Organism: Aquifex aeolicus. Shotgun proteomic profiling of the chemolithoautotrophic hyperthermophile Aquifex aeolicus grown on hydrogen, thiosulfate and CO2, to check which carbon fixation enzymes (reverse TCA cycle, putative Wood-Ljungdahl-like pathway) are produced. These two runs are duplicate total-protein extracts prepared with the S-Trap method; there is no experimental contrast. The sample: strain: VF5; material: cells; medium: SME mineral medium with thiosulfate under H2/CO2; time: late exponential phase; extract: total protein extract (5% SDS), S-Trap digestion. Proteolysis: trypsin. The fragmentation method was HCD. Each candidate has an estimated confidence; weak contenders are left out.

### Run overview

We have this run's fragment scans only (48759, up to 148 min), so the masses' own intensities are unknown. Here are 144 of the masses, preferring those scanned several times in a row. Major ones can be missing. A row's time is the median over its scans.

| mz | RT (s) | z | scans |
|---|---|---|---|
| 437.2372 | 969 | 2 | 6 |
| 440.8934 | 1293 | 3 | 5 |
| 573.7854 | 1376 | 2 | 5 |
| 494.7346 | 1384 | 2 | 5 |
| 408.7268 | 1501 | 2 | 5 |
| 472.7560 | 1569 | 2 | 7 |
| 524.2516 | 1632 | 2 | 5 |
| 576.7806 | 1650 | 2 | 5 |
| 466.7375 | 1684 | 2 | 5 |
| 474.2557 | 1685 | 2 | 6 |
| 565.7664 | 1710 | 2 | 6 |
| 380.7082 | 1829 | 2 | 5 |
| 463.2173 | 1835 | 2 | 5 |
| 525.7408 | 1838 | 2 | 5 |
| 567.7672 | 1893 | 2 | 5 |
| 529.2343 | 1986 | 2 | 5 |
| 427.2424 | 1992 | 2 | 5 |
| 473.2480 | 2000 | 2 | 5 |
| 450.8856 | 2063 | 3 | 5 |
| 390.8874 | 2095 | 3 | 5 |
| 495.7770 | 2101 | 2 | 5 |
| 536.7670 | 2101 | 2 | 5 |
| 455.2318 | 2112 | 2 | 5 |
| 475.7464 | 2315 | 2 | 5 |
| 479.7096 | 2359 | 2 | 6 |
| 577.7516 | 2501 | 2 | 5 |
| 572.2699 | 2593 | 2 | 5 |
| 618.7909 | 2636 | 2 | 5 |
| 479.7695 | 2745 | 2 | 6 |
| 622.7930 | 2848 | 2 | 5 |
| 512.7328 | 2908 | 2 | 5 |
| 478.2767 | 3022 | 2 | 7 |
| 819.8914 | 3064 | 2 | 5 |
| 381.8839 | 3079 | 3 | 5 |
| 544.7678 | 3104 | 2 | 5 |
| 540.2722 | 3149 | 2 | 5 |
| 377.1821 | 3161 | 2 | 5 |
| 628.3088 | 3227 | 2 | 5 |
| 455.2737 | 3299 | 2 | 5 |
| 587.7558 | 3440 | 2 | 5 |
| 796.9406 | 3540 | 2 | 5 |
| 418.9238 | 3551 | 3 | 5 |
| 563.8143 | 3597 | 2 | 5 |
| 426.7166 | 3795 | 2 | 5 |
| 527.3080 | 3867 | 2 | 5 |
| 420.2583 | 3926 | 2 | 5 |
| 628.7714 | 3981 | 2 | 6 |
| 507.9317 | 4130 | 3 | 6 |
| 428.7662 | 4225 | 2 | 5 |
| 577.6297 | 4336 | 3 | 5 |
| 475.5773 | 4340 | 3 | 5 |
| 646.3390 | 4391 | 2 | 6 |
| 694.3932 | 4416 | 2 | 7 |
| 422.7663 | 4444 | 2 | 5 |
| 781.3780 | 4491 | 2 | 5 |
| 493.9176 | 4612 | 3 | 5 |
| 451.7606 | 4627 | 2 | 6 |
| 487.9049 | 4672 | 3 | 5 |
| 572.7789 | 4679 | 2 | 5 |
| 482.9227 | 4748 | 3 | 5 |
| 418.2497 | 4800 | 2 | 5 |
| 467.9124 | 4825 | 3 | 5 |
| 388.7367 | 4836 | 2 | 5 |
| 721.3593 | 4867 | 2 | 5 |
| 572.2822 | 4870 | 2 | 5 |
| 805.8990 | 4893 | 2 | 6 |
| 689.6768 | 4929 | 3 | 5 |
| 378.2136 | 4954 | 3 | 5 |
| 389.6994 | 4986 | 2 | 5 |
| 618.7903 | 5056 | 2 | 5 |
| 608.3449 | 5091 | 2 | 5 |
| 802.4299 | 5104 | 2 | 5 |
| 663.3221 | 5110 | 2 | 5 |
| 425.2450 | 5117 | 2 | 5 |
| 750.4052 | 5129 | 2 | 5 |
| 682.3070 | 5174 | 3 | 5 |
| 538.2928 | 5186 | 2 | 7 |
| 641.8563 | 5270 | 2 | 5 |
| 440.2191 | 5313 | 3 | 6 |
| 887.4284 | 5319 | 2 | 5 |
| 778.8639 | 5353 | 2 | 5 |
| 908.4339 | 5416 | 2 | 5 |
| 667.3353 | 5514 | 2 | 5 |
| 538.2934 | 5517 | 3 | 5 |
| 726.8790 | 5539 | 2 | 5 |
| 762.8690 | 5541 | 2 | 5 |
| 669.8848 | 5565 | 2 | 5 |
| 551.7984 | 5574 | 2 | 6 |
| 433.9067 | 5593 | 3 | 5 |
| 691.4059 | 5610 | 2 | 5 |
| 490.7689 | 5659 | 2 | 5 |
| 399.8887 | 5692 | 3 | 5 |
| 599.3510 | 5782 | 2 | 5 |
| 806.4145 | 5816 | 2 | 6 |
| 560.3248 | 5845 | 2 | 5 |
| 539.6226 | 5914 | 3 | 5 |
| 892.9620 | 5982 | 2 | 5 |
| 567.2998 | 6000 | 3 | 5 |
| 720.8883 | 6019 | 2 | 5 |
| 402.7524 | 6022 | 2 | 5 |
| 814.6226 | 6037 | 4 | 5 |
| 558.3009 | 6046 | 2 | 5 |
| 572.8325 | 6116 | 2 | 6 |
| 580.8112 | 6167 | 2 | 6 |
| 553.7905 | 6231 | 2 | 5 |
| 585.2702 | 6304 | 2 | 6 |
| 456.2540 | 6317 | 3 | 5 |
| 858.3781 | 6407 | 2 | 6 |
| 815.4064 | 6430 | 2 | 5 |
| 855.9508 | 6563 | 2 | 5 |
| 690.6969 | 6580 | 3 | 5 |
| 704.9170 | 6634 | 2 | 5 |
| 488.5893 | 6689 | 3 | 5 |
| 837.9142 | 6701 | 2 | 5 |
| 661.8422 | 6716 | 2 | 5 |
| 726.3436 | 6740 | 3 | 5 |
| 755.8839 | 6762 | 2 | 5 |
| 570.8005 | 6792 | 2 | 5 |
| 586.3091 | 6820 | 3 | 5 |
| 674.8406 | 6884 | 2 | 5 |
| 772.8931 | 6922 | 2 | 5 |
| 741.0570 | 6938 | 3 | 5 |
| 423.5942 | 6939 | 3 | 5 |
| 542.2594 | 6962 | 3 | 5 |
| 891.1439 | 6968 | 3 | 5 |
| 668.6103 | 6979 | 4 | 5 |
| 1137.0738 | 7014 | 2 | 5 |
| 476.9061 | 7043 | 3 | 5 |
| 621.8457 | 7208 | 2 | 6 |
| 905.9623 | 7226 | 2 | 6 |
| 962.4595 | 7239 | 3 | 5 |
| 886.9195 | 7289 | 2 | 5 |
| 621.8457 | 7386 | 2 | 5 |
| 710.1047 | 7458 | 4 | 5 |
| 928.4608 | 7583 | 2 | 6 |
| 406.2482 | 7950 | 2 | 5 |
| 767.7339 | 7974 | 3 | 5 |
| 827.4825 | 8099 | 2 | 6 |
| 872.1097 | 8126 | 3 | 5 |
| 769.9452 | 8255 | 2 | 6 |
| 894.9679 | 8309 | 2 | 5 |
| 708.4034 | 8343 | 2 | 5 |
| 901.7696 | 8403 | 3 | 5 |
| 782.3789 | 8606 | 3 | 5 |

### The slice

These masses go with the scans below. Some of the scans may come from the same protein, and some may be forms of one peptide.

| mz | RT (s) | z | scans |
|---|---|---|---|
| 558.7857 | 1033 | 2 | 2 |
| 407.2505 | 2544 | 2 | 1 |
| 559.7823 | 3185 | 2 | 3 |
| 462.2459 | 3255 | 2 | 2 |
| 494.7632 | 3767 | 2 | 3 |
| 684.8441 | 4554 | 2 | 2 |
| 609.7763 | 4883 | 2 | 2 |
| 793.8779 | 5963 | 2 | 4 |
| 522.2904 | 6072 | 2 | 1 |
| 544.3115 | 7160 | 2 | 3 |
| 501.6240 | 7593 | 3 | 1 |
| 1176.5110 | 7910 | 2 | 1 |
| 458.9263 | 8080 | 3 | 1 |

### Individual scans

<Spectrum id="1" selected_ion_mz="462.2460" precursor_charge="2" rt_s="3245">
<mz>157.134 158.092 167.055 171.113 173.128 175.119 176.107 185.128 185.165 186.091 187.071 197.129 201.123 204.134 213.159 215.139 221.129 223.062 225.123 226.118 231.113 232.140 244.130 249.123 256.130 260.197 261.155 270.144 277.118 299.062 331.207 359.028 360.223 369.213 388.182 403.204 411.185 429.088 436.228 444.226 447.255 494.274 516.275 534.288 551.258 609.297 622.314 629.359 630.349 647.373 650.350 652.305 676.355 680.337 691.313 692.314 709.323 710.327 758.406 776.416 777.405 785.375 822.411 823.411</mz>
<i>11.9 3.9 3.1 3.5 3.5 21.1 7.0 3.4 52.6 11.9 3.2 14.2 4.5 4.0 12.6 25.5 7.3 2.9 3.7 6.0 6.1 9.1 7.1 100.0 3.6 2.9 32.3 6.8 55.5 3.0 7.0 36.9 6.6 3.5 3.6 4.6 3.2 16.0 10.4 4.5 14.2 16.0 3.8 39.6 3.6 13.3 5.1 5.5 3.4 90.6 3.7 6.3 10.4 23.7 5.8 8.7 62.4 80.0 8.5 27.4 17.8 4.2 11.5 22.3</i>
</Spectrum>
ID: FELSSVNK (confidence 99%)
Annotation:
- 261.155: y2 +NK
- 360.223: y3 +V
- 447.255: y4 +S
- 534.288: y5 +S
- 647.373: y6 +L
- 776.416: y7 +E
- 277.118: b2 +FE
- 244.130: y2-NH3
- 516.275: y5-H2O
- 629.359: y6-H2O
- 630.349: y6-NH3
- 758.406: y7-H2O
- 249.123: a2
- 388.182: internal-SSVN

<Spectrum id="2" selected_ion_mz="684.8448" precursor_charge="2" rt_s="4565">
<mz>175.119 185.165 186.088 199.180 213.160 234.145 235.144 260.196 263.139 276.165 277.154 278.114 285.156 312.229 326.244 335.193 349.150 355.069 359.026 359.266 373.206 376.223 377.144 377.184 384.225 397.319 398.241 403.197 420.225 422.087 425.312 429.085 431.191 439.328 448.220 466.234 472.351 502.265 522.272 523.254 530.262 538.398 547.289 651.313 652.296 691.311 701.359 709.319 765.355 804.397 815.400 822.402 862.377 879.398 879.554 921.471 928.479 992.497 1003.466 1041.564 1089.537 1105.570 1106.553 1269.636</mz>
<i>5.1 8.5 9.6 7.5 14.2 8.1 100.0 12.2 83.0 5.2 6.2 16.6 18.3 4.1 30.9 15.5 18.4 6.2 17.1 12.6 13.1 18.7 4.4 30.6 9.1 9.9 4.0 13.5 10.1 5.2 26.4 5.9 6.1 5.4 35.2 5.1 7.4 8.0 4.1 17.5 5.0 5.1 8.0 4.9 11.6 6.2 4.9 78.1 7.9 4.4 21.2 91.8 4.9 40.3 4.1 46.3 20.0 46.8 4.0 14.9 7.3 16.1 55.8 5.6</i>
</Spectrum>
ID: VYNAVLGEGMTSK (confidence 99%)
Annotation:
- 234.145: y2 +SK
- 335.193: y3 +T
- 466.234: y4 +M
- 523.254: y5 +G
- 652.296: y6 +E
- 709.319: y7 +G
- 822.402: y8 +L
- 921.471: y9 +V
- 992.497: y10 +A
- 1106.553: y11 +N
- 263.139: b2 +VY
- 377.184: b3 +N
- 448.220: b4 +A
- 547.289: b5 +V
- 691.311: y7-H2O
- 804.397: y8-H2O
- 403.197: y8-NH3^2
- 1089.537: y11-NH3
- 431.191: b4-NH3
- 530.262: b5-NH3
- 235.144: a2
- 420.225: a4
- 185.165: internal-VL-CO
- 186.088: internal-NA
- 213.160: internal-VL
- 278.114: internal-YN
- 285.156: internal-NAV
- 349.150: internal-YNA
- 398.241: internal-NAVL
Probable co-eluting peptide: VYLINNEM[Oxidation]VTR, 2+, precursor 684.35. Ions: y1 175.119, y2 276.165, b3 376.223, y4 522.272, y5 651.313, y6 765.355, y7 879.398, y9 1105.570

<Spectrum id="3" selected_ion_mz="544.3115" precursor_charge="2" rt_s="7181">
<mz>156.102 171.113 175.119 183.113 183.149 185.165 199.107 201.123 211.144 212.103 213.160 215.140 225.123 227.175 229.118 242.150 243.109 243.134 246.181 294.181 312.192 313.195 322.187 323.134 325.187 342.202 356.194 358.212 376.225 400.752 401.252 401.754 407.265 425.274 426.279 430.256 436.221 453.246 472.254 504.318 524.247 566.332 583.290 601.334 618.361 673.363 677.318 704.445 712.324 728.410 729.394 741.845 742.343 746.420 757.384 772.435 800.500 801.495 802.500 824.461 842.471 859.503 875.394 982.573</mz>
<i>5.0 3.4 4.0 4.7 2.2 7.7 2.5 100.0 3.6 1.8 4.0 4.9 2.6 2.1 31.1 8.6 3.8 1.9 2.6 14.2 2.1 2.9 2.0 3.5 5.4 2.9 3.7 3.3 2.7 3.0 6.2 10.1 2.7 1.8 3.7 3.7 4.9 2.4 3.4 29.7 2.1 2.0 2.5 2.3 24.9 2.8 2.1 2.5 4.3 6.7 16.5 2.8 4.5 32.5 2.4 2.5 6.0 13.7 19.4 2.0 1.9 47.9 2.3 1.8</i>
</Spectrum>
ID: DIIQNPLFK (confidence 99%)
Annotation:
- 294.181: y2 +FK
- 407.265: y3 +L
- 504.318: y4 +P
- 618.361: y5 +N
- 746.420: y6 +Q
- 859.503: y7 +I
- 430.256: y7^2
- 229.118: b2 +DI
- 342.202: b3 +I
- 601.334: y5-NH3
- 729.394: y6-NH3
- 842.471: y7-NH3
- 201.123: a2
- 183.149: internal-PL-CO
- 211.144: internal-PL
- 212.103: internal-NP
- 227.175: internal-II
- 242.150: internal-IQ
- 243.109: internal-QN
- 325.187: internal-NPL
- 356.194: internal-IQN
- 358.212: internal-PLF
- 453.246: internal-IQNP
- 472.254: internal-NPLF

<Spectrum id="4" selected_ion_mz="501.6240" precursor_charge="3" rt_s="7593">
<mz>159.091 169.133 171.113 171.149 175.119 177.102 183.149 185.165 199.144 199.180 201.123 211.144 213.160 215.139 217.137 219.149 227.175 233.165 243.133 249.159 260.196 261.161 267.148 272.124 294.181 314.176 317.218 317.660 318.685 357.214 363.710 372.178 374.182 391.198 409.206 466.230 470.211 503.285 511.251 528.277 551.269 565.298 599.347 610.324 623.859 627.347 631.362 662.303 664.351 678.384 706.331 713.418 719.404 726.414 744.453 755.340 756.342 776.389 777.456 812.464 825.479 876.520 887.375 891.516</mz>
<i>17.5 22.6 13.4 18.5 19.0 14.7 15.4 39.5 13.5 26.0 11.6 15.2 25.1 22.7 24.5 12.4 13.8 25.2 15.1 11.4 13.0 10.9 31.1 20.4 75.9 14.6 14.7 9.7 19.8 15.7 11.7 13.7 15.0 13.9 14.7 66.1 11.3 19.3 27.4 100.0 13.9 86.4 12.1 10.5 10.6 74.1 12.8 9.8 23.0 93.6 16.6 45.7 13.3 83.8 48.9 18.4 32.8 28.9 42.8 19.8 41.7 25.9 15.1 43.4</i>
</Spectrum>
ID: KGENVVVVLVGDFK (confidence 99%)
Annotation:
- 294.181: y2 +FK
- 409.206: y3 +D
- 466.230: y4 +G
- 565.298: y5 +V
- 678.384: y6 +L
- 777.456: y7 +V
- 876.520: y8 +V
- 528.277: b5
- 627.347: b6 +V
- 314.176: b6^2
- 726.414: b7 +V
- 363.710: b7^2
- 825.479: b8 +V
- 391.198: y3-H2O
- 511.251: b5-NH3
- 610.324: b6-NH3
- 599.347: a6
- 171.149: internal-VV-CO
- 185.165: internal-VL-CO
- 199.144: internal-VV
- 213.160: internal-VL
- 272.124: internal-VGD

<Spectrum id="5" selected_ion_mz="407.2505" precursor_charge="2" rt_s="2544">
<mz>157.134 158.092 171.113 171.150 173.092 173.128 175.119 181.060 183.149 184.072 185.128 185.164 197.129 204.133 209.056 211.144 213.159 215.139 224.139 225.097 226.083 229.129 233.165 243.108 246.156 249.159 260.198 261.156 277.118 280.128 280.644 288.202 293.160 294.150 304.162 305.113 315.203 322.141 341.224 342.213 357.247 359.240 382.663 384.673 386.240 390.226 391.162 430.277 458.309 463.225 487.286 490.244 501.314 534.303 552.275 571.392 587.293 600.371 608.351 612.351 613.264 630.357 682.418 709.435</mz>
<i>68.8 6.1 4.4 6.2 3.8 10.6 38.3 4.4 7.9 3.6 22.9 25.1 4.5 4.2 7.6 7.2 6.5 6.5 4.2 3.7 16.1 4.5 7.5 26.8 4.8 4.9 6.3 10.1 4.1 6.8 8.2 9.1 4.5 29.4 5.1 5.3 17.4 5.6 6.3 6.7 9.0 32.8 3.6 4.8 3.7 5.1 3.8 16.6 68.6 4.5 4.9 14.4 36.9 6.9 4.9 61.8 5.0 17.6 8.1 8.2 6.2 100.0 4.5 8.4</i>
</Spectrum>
ID: NQIVAIR (confidence 99%)
Annotation:
- 175.119: y1 +R
- 288.202: y2 +I
- 359.240: y3 +A
- 458.309: y4 +V
- 571.392: y5 +I
- 243.108: b2 +NQ
- 158.092: y1-NH3
- 342.213: y3-NH3
- 682.418: y6-NH3
- 225.097: b2-H2O
- 226.083: b2-NH3

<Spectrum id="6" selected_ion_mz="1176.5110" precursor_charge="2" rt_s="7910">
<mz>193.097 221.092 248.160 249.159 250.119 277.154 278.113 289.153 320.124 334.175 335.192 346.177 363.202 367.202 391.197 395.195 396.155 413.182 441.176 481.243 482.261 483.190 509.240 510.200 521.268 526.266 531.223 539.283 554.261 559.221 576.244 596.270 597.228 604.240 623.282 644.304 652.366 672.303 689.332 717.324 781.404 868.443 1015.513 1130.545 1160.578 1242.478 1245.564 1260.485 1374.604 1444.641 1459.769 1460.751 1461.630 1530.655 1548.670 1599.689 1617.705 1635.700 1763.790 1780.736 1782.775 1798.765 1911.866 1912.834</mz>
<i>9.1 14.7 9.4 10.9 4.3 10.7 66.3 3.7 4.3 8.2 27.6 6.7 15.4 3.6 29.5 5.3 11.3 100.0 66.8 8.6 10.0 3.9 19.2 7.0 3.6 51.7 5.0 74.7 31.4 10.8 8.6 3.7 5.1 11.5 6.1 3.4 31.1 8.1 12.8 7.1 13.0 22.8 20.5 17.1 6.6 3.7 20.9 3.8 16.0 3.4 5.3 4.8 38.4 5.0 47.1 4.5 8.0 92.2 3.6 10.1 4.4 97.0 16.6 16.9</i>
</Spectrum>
ID: YGGYIYSSSEDDFSEIGFSTK (confidence 99%)
Annotation:
- 248.160: y2 +TK
- 335.192: y3 +S
- 482.261: y4 +F
- 539.283: y5 +G
- 652.366: y6 +I
- 781.404: y7 +E
- 868.443: y8 +S
- 1015.513: y9 +F
- 1130.545: y10 +D
- 1245.564: y11 +D
- 623.282: y11^2
- 1374.604: y12 +E
- 1461.630: y13 +S
- 1548.670: y14 +S
- 1635.700: y15 +S
- 1798.765: y16 +Y
- 221.092: b2 +YG
- 278.113: b3 +G
- 441.176: b4 +Y
- 554.261: b5 +I
- 717.324: b6 +Y
- 521.268: y5-H2O
- 1530.655: y14-H2O
- 1617.705: y15-H2O
- 193.097: a2
- 250.119: a3
- 413.182: a4
- 526.266: a5
- 689.332: a6
- 249.159: internal-YI-CO
- 277.154: internal-YI
- 334.175: internal-GYI
- 391.197: internal-GGYI

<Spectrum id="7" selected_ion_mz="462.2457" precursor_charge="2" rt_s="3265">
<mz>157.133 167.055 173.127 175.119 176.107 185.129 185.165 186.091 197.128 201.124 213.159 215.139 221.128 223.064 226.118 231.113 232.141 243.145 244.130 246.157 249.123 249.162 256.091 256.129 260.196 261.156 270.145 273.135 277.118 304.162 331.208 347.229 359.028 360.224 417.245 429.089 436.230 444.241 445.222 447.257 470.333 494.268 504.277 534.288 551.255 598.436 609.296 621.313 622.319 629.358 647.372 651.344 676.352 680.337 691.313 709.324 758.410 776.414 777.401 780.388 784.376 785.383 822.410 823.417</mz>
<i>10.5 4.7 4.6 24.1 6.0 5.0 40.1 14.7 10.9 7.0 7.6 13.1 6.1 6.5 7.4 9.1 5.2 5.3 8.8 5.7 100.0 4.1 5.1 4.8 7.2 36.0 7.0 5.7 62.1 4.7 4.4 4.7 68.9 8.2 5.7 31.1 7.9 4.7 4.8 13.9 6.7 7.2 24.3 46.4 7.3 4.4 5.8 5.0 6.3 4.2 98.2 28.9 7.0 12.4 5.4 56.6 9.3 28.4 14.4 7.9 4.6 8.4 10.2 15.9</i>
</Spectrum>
The same precursor as scan 1 and at about the same time. Shared peaks include scan 1's b2, y2, y3, y4, y5, y6 and y7.
ID: FELSSVNK (confidence 99%)
Annotation:
- 261.156: y2 +NK
- 360.224: y3 +V
- 447.257: y4 +S
- 534.288: y5 +S
- 647.372: y6 +L
- 776.414: y7 +E
- 277.118: b2 +FE
- 243.145: y2-H2O
- 244.130: y2-NH3
- 629.358: y6-H2O
- 758.410: y7-H2O
- 249.123: a2
- 173.127: internal-LS-CO
- 201.124: internal-LS
Probable co-eluting peptide: GSEFSLER, 2+, precursor 462.72. Ions: y1 175.119, y2 304.162, y3 417.245, y4 504.277, y5 651.344, y6 780.388

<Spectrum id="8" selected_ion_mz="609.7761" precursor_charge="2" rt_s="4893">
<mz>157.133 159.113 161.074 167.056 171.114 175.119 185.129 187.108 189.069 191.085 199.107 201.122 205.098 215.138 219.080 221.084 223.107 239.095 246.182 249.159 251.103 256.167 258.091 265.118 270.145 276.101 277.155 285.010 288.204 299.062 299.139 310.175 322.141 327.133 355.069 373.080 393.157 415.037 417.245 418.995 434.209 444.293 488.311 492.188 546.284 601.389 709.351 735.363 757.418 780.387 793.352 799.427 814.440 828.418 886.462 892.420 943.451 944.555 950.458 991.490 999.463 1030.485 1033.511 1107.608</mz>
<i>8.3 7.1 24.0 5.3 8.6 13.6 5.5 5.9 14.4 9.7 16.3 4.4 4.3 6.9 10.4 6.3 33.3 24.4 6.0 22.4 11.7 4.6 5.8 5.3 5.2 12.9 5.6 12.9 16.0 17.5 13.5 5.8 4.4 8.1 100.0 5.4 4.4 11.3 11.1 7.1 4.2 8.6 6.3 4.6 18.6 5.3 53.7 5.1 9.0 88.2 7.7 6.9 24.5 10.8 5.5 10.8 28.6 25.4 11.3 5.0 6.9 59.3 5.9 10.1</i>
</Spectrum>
ID: GMSYAYEELR (confidence 99%)
Annotation:
- 175.119: y1 +R
- 288.204: y2 +L
- 417.245: y3 +E
- 546.284: y4 +E
- 709.351: y5 +Y
- 780.387: y6 +A
- 943.451: y7 +Y
- 1030.485: y8 +S
- 189.069: b2 +GM
- 276.101: b3 +S
- 258.091: b3-H2O
- 492.188: b5-H2O
- 161.074: a2
- 322.141: internal-SYA

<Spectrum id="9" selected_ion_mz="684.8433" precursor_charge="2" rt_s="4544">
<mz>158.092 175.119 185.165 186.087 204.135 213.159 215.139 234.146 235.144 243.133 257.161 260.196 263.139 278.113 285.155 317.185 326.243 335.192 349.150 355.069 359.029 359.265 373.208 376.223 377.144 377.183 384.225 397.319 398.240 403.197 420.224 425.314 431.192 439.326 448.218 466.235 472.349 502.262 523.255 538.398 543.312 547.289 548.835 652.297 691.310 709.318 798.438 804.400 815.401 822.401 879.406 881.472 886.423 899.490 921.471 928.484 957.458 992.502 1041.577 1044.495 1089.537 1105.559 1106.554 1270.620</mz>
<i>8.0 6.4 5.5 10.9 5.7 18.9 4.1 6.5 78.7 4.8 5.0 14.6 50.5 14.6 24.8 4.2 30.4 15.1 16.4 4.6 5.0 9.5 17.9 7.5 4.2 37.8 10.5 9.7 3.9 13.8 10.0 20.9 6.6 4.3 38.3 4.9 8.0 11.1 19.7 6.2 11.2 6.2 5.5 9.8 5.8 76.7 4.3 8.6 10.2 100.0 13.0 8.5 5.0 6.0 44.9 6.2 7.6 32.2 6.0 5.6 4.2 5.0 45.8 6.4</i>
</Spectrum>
Same precursor as scan 2 and at about the same time. Recurring here: scan 2's y4, y5, y6, y7, y8, y9, y10 and y11.
ID: VYNAVLGEGMTSK (confidence 99%)
Annotation:
- 234.146: y2 +SK
- 335.192: y3 +T
- 466.235: y4 +M
- 523.255: y5 +G
- 652.297: y6 +E
- 709.318: y7 +G
- 822.401: y8 +L
- 921.471: y9 +V
- 992.502: y10 +A
- 1106.554: y11 +N
- 263.139: b2 +VY
- 377.183: b3 +N
- 448.218: b4 +A
- 547.289: b5 +V
- 317.185: y3-H2O
- 691.310: y7-H2O
- 804.400: y8-H2O
- 403.197: y8-NH3^2
- 1089.537: y11-NH3
- 431.192: b4-NH3
- 886.423: b9-NH3
- 235.144: a2
- 420.224: a4
- 158.092: internal-NA-CO
- 185.165: internal-VL-CO
- 186.087: internal-NA
- 213.159: internal-VL
- 278.113: internal-YN
- 285.155: internal-NAV
- 349.150: internal-YNA
- 398.240: internal-NAVL

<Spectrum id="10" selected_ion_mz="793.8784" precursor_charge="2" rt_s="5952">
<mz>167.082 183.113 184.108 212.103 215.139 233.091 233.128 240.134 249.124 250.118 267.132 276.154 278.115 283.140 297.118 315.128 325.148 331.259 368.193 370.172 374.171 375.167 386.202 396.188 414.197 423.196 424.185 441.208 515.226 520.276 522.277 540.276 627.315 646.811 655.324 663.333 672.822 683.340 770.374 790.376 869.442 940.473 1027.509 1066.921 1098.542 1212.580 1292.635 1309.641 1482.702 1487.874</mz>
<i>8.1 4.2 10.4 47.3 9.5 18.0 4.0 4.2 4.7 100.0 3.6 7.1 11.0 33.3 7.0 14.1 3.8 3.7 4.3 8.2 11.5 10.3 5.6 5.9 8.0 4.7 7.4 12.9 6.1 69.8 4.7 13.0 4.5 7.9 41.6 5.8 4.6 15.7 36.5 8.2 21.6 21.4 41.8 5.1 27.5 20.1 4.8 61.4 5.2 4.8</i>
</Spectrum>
ID: NYPNASAVSYPFEK (confidence 99%)
Annotation:
- 276.154: y2 +EK
- 520.276: y4 +PF
- 683.340: y5 +Y
- 770.374: y6 +S
- 869.442: y7 +V
- 940.473: y8 +A
- 1027.509: y9 +S
- 1098.542: y10 +A
- 1212.580: y11 +N
- 1309.641: y12 +P
- 655.324: y12^2
- 278.115: b2 +NY
- 375.167: b3 +P
- 1292.635: y12-NH3
- 646.811: y12-NH3^2
- 250.118: a2
- 184.108: internal-PN-CO
- 212.103: internal-PN
- 283.140: internal-PNA
- 370.172: internal-PNAS
- 374.171: internal-PFE
- 441.208: internal-PNASA
- 540.276: internal-PNASAV

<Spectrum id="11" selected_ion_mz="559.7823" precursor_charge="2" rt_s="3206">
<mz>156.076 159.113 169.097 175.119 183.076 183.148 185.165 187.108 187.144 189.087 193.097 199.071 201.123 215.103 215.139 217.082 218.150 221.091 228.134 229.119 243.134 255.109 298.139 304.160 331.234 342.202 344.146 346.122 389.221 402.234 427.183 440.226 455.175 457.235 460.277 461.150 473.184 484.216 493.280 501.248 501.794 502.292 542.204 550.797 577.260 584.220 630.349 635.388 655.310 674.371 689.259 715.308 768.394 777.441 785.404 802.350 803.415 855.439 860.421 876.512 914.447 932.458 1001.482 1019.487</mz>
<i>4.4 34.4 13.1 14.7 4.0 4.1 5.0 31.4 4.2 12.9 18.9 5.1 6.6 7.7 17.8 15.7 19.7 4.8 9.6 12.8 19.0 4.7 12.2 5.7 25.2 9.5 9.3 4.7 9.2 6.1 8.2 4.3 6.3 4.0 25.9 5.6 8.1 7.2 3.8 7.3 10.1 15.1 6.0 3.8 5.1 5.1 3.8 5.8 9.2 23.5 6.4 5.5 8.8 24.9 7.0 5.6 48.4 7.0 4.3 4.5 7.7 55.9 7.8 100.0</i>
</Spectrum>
ID: VSEEDVELAK (confidence 99%)
Annotation:
- 218.150: y2 +AK
- 331.234: y3 +L
- 460.277: y4 +E
- 674.371: y6 +DV
- 803.415: y7 +E
- 932.458: y8 +E
- 1019.487: y9 +S
- 187.108: b2 +VS
- 201.123: y2-NH3
- 785.404: y7-H2O
- 914.447: y8-H2O
- 1001.482: y9-H2O
- 501.248: y9-H2O^2
- 169.097: b2-H2O
- 298.139: b3-H2O
- 427.183: b4-H2O
- 542.204: b5-H2O
- 159.113: a2
- 189.087: internal-SE-CO
- 199.071: internal-SE-H2O
- 215.103: internal-DV
- 215.139: internal-EL-CO
- 217.082: internal-SE
- 229.119: internal-VE
- 243.134: internal-EL
- 342.202: internal-VEL
- 344.146: internal-EDV
- 346.122: internal-SEE
- 461.150: internal-SEED
- 473.184: internal-EEDV

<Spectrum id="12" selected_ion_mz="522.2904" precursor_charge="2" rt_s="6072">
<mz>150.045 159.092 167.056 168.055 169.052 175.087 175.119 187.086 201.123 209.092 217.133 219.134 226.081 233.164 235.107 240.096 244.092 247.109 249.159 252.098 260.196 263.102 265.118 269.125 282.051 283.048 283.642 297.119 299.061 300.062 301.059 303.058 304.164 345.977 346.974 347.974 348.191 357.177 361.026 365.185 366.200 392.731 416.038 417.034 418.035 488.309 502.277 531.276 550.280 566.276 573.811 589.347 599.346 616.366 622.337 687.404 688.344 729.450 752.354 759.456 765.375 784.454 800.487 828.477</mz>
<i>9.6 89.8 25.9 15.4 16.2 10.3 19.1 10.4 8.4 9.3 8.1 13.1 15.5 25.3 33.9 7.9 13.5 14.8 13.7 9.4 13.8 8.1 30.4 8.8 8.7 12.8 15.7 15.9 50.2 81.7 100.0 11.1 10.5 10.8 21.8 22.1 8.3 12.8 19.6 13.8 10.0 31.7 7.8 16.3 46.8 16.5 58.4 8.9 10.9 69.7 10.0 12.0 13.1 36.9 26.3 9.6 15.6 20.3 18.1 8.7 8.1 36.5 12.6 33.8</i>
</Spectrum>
ID: ENALQDLIK (confidence 90%)
Annotation:
- 260.196: y2 +IK
- 488.309: y4 +DL
- 616.366: y5 +Q
- 729.450: y6 +L
- 800.487: y7 +A
- 244.092: b2 +EN
- 226.081: b2-H2O
- 297.119: b3-H2O

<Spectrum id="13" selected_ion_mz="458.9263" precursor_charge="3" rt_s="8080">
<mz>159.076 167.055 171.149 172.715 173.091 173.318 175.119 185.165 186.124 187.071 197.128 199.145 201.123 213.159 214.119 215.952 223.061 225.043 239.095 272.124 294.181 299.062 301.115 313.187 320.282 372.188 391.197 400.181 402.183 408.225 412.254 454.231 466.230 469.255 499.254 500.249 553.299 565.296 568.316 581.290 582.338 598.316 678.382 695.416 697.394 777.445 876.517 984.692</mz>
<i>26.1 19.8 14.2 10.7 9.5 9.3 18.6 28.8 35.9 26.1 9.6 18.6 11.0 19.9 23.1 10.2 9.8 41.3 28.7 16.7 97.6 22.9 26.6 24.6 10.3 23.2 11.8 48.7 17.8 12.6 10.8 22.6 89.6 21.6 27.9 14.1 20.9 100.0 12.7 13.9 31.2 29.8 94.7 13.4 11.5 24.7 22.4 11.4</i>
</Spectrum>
Compared with scan 4, this peptide measures about 128.09 Da lighter. The peaks in common include scan 4's y2, y4, y5, y6, y7 and y8. Moved by the same mass: scan 4's b5 to 400.181 (b4 here), b6 to 499.254 (b5 here), b7 to 598.316 (b6 here), b8 to 697.394 (b7 here).
ID: GENVVVVLVGDFK (confidence 99%)
Annotation:
- 294.181: y2 +FK
- 466.230: y4 +GD
- 565.296: y5 +V
- 678.382: y6 +L
- 777.445: y7 +V
- 876.517: y8 +V
- 187.071: b2 +GE
- 301.115: b3 +N
- 400.181: b4 +V
- 499.254: b5 +V
- 598.316: b6 +V
- 697.394: b7 +V
- 391.197: y3-H2O
- 581.290: b6-NH3
- 159.076: a2
- 372.188: a4
- 171.149: internal-VV-CO
- 185.165: internal-VL-CO
- 186.124: internal-NV-CO
- 199.145: internal-VV
- 213.159: internal-VL
- 214.119: internal-NV
- 272.124: internal-VGD
- 313.187: internal-NVV
- 412.254: internal-NVVV

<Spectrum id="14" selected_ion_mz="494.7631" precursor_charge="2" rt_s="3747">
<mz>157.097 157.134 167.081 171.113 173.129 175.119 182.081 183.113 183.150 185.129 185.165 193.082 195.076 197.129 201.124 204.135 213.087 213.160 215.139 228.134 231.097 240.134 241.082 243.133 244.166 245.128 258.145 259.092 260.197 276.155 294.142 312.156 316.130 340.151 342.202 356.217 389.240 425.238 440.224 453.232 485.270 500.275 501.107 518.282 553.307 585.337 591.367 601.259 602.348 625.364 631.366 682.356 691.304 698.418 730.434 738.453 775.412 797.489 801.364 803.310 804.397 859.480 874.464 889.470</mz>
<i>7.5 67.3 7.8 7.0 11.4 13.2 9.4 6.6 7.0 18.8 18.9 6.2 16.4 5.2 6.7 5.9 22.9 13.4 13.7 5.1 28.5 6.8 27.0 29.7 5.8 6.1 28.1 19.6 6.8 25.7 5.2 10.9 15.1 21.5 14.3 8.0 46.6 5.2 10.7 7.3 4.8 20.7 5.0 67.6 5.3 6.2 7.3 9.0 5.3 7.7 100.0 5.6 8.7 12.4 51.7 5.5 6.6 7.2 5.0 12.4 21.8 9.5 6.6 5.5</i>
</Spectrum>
ID: EEVLELEK (confidence 99%)
Annotation:
- 276.155: y2 +EK
- 389.240: y3 +L
- 518.282: y4 +E
- 631.366: y5 +L
- 730.434: y6 +V
- 859.480: y7 +E
- 259.092: b2 +EE
- 258.145: y2-H2O
- 500.275: y4-H2O
- 241.082: b2-H2O
- 340.151: b3-H2O
- 453.232: b4-H2O
- 231.097: a2
- 185.165: internal-VL-CO
- 213.160: internal-VL
- 215.139: internal-LE-CO
- 243.133: internal-LE
- 342.202: internal-EVL
- 356.217: internal-LEL

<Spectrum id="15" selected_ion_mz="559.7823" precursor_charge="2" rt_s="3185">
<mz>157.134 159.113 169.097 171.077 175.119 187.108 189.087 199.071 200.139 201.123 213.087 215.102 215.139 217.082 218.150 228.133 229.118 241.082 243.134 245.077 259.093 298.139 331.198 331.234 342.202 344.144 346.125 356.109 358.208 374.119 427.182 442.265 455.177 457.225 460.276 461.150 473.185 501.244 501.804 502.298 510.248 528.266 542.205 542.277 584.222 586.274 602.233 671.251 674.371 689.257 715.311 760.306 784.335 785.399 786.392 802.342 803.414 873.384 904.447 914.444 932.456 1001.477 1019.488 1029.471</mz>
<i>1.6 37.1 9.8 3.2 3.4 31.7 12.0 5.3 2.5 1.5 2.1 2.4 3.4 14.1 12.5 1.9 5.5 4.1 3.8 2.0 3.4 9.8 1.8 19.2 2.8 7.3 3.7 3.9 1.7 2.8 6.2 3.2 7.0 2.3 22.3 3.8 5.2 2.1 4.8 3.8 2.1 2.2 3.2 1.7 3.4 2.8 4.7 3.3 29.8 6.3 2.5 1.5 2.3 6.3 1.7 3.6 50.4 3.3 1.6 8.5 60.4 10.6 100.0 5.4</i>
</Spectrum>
The same precursor as scan 11 and at about the same time. The peaks in common include scan 11's b2, y2, y3, y4, y6, y7, y8 and y9.
ID: VSEEDVELAK (confidence 99%)
Annotation:
- 218.150: y2 +AK
- 331.234: y3 +L
- 460.276: y4 +E
- 674.371: y6 +DV
- 803.414: y7 +E
- 932.456: y8 +E
- 1019.488: y9 +S
- 510.248: y9^2
- 187.108: b2 +VS
- 200.139: y2-H2O
- 201.123: y2-NH3
- 442.265: y4-H2O
- 785.399: y7-H2O
- 786.392: y7-NH3
- 914.444: y8-H2O
- 1001.477: y9-H2O
- 501.244: y9-H2O^2
- 169.097: b2-H2O
- 298.139: b3-H2O
- 427.182: b4-H2O
- 542.205: b5-H2O
- 159.113: a2
- 189.087: internal-SE-CO
- 199.071: internal-SE-H2O
- 215.102: internal-DV
- 215.139: internal-EL-CO
- 217.082: internal-SE
- 229.118: internal-VE
- 241.082: internal-EE-H2O
- 243.134: internal-EL
- 245.077: internal-ED
- 259.093: internal-EE
- 342.202: internal-VEL
- 344.144: internal-EDV
- 346.125: internal-SEE
- 356.109: internal-EED-H2O
- 374.119: internal-EED
- 461.150: internal-SEED
- 473.185: internal-EEDV

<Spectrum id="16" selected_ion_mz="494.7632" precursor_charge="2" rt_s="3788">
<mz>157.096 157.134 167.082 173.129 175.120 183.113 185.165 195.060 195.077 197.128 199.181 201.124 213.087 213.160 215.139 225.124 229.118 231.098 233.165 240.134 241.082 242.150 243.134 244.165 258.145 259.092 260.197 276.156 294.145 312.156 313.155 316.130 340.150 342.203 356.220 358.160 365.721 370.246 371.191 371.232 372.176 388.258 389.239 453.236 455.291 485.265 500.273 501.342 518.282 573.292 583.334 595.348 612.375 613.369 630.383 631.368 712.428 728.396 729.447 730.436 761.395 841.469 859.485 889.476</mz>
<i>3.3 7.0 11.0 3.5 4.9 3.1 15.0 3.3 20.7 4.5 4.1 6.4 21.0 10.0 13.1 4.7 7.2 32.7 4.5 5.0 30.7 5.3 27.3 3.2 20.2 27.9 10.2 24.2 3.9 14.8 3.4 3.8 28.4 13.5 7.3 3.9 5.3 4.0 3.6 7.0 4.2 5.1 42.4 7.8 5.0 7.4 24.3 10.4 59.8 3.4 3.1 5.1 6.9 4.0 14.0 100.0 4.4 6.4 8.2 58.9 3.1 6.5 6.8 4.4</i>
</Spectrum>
Same precursor as scan 14. Shared peaks include scan 14's b2, y2, y3, y4, y5, y6 and y7.
ID: EEVLELEK (confidence 99%)
Annotation:
- 276.156: y2 +EK
- 389.239: y3 +L
- 518.282: y4 +E
- 631.368: y5 +L
- 730.436: y6 +V
- 365.721: y6^2
- 859.485: y7 +E
- 259.092: b2 +EE
- 358.160: b3 +V
- 258.145: y2-H2O
- 371.232: y3-H2O
- 500.273: y4-H2O
- 712.428: y6-H2O
- 841.469: y7-H2O
- 241.082: b2-H2O
- 340.150: b3-H2O
- 453.236: b4-H2O
- 231.098: a2
- 185.165: internal-VL-CO
- 201.124: internal-EV-CO
- 213.160: internal-VL
- 215.139: internal-LE-CO
- 225.124: internal-LE-H2O
- 229.118: internal-EV
- 243.134: internal-LE
- 342.203: internal-EVL
- 356.220: internal-LEL
- 372.176: internal-ELE
Probable co-eluting peptide: EEVEIQLK, 2+, precursor 494.27. Ions: y2 260.197, y3 388.258, y4 501.342, y5 630.383, y6 729.447

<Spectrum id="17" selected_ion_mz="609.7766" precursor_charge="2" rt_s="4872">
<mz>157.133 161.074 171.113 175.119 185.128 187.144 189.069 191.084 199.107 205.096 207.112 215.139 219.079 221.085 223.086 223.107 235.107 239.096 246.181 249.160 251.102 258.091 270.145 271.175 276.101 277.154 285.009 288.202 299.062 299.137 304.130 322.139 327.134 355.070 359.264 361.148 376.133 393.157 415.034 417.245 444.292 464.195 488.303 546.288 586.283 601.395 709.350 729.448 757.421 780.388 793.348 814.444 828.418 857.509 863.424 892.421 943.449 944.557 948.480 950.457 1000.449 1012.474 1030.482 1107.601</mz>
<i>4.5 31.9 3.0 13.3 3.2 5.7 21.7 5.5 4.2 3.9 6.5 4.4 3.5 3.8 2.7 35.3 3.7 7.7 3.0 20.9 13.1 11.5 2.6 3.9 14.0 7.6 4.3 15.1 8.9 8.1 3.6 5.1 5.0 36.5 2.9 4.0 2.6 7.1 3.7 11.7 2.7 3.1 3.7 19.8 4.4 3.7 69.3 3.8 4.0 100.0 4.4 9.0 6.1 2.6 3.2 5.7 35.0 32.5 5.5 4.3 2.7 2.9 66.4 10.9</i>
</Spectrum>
The same precursor as scan 8 and at about the same time. The peaks in common include scan 8's y1, y2, y3, y4, y5, y6, y7 and y8.
ID: GMSYAYEELR (confidence 99%)
Annotation:
- 175.119: y1 +R
- 288.202: y2 +L
- 417.245: y3 +E
- 546.288: y4 +E
- 709.350: y5 +Y
- 780.388: y6 +A
- 943.449: y7 +Y
- 1030.482: y8 +S
- 189.069: b2 +GM
- 276.101: b3 +S
- 271.175: y2-NH3
- 1012.474: y8-H2O
- 258.091: b3-H2O
- 161.074: a2
- 191.084: internal-MS-CO
- 207.112: internal-YA-CO
- 219.079: internal-MS
- 223.107: internal-SY-CO
- 235.107: internal-YA
- 251.102: internal-SY
- 304.130: internal-SYA-H2O
- 322.139: internal-SYA

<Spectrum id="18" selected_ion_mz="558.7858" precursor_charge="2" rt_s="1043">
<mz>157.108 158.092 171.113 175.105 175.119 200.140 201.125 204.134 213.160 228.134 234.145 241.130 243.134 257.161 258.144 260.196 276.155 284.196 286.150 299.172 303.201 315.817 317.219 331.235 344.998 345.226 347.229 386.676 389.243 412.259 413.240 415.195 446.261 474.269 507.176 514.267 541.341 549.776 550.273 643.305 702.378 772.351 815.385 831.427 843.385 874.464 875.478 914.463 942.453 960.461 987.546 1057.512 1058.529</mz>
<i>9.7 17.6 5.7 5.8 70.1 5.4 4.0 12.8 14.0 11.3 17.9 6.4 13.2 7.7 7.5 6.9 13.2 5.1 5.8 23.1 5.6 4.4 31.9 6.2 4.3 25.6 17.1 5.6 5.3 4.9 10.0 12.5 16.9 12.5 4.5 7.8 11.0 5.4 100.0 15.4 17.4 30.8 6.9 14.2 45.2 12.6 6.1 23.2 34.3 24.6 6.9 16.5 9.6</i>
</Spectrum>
ID: REEVEEAVR (confidence 99%)
Annotation:
- 175.119: y1 +R
- 345.226: y3 +AV
- 474.269: y4 +E
- 702.378: y6 +VE
- 831.427: y7 +E
- 960.461: y8 +E
- 286.150: b2 +RE
- 415.195: b3 +E
- 514.267: b4 +V
- 643.305: b5 +E
- 772.351: b6 +E
- 386.676: b6^2
- 843.385: b7 +A
- 942.453: b8 +V
- 157.108: y1-H2O
- 158.092: y1-NH3
- 257.161: y2-NH3
- 815.385: a7
- 914.463: a8
- 549.776: prec-H2O^2
- 550.273: prec-NH3^2
- 171.113: internal-AV

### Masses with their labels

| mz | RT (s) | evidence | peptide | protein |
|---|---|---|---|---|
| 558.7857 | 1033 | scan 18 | REEVEEAVR | ymxG |
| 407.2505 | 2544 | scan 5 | NQIVAIR | ymxG |
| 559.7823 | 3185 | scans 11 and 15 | VSEEDVELAK | ymxG |
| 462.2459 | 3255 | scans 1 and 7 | FELSSVNK | ymxG |
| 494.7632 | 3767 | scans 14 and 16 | EEVLELEK | ymxG |
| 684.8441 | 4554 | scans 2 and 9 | VYNAVLGEGMTSK | ymxG |
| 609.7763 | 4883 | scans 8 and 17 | GMSYAYEELR | ymxG |
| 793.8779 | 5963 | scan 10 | NYPNASAVSYPFEK | ymxG |
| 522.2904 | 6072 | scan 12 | ENALQDLIK | ymxG |
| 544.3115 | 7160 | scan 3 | DIIQNPLFK | ymxG |
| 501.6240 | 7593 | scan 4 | KGENVVVVLVGDFK | ymxG |
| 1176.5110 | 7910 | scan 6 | YGGYIYSSSEDDFSEIGFSTK | ymxG |
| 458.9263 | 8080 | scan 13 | GENVVVVLVGDFK | ymxG |

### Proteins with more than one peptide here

- Scans 1, 2, 3, 4, 5, 6, 7, 8, 9, 10, 11, 12, 13, 14, 15, 16, 17 and 18: 13 peptides of Processing protease (ymxG, O67945). These scans cover residues 75-109, 122-138, 140-146, 152-161, 198-211, 231-238, 276-288, 328-336, 343-352 and 398-406 of its 419 residues.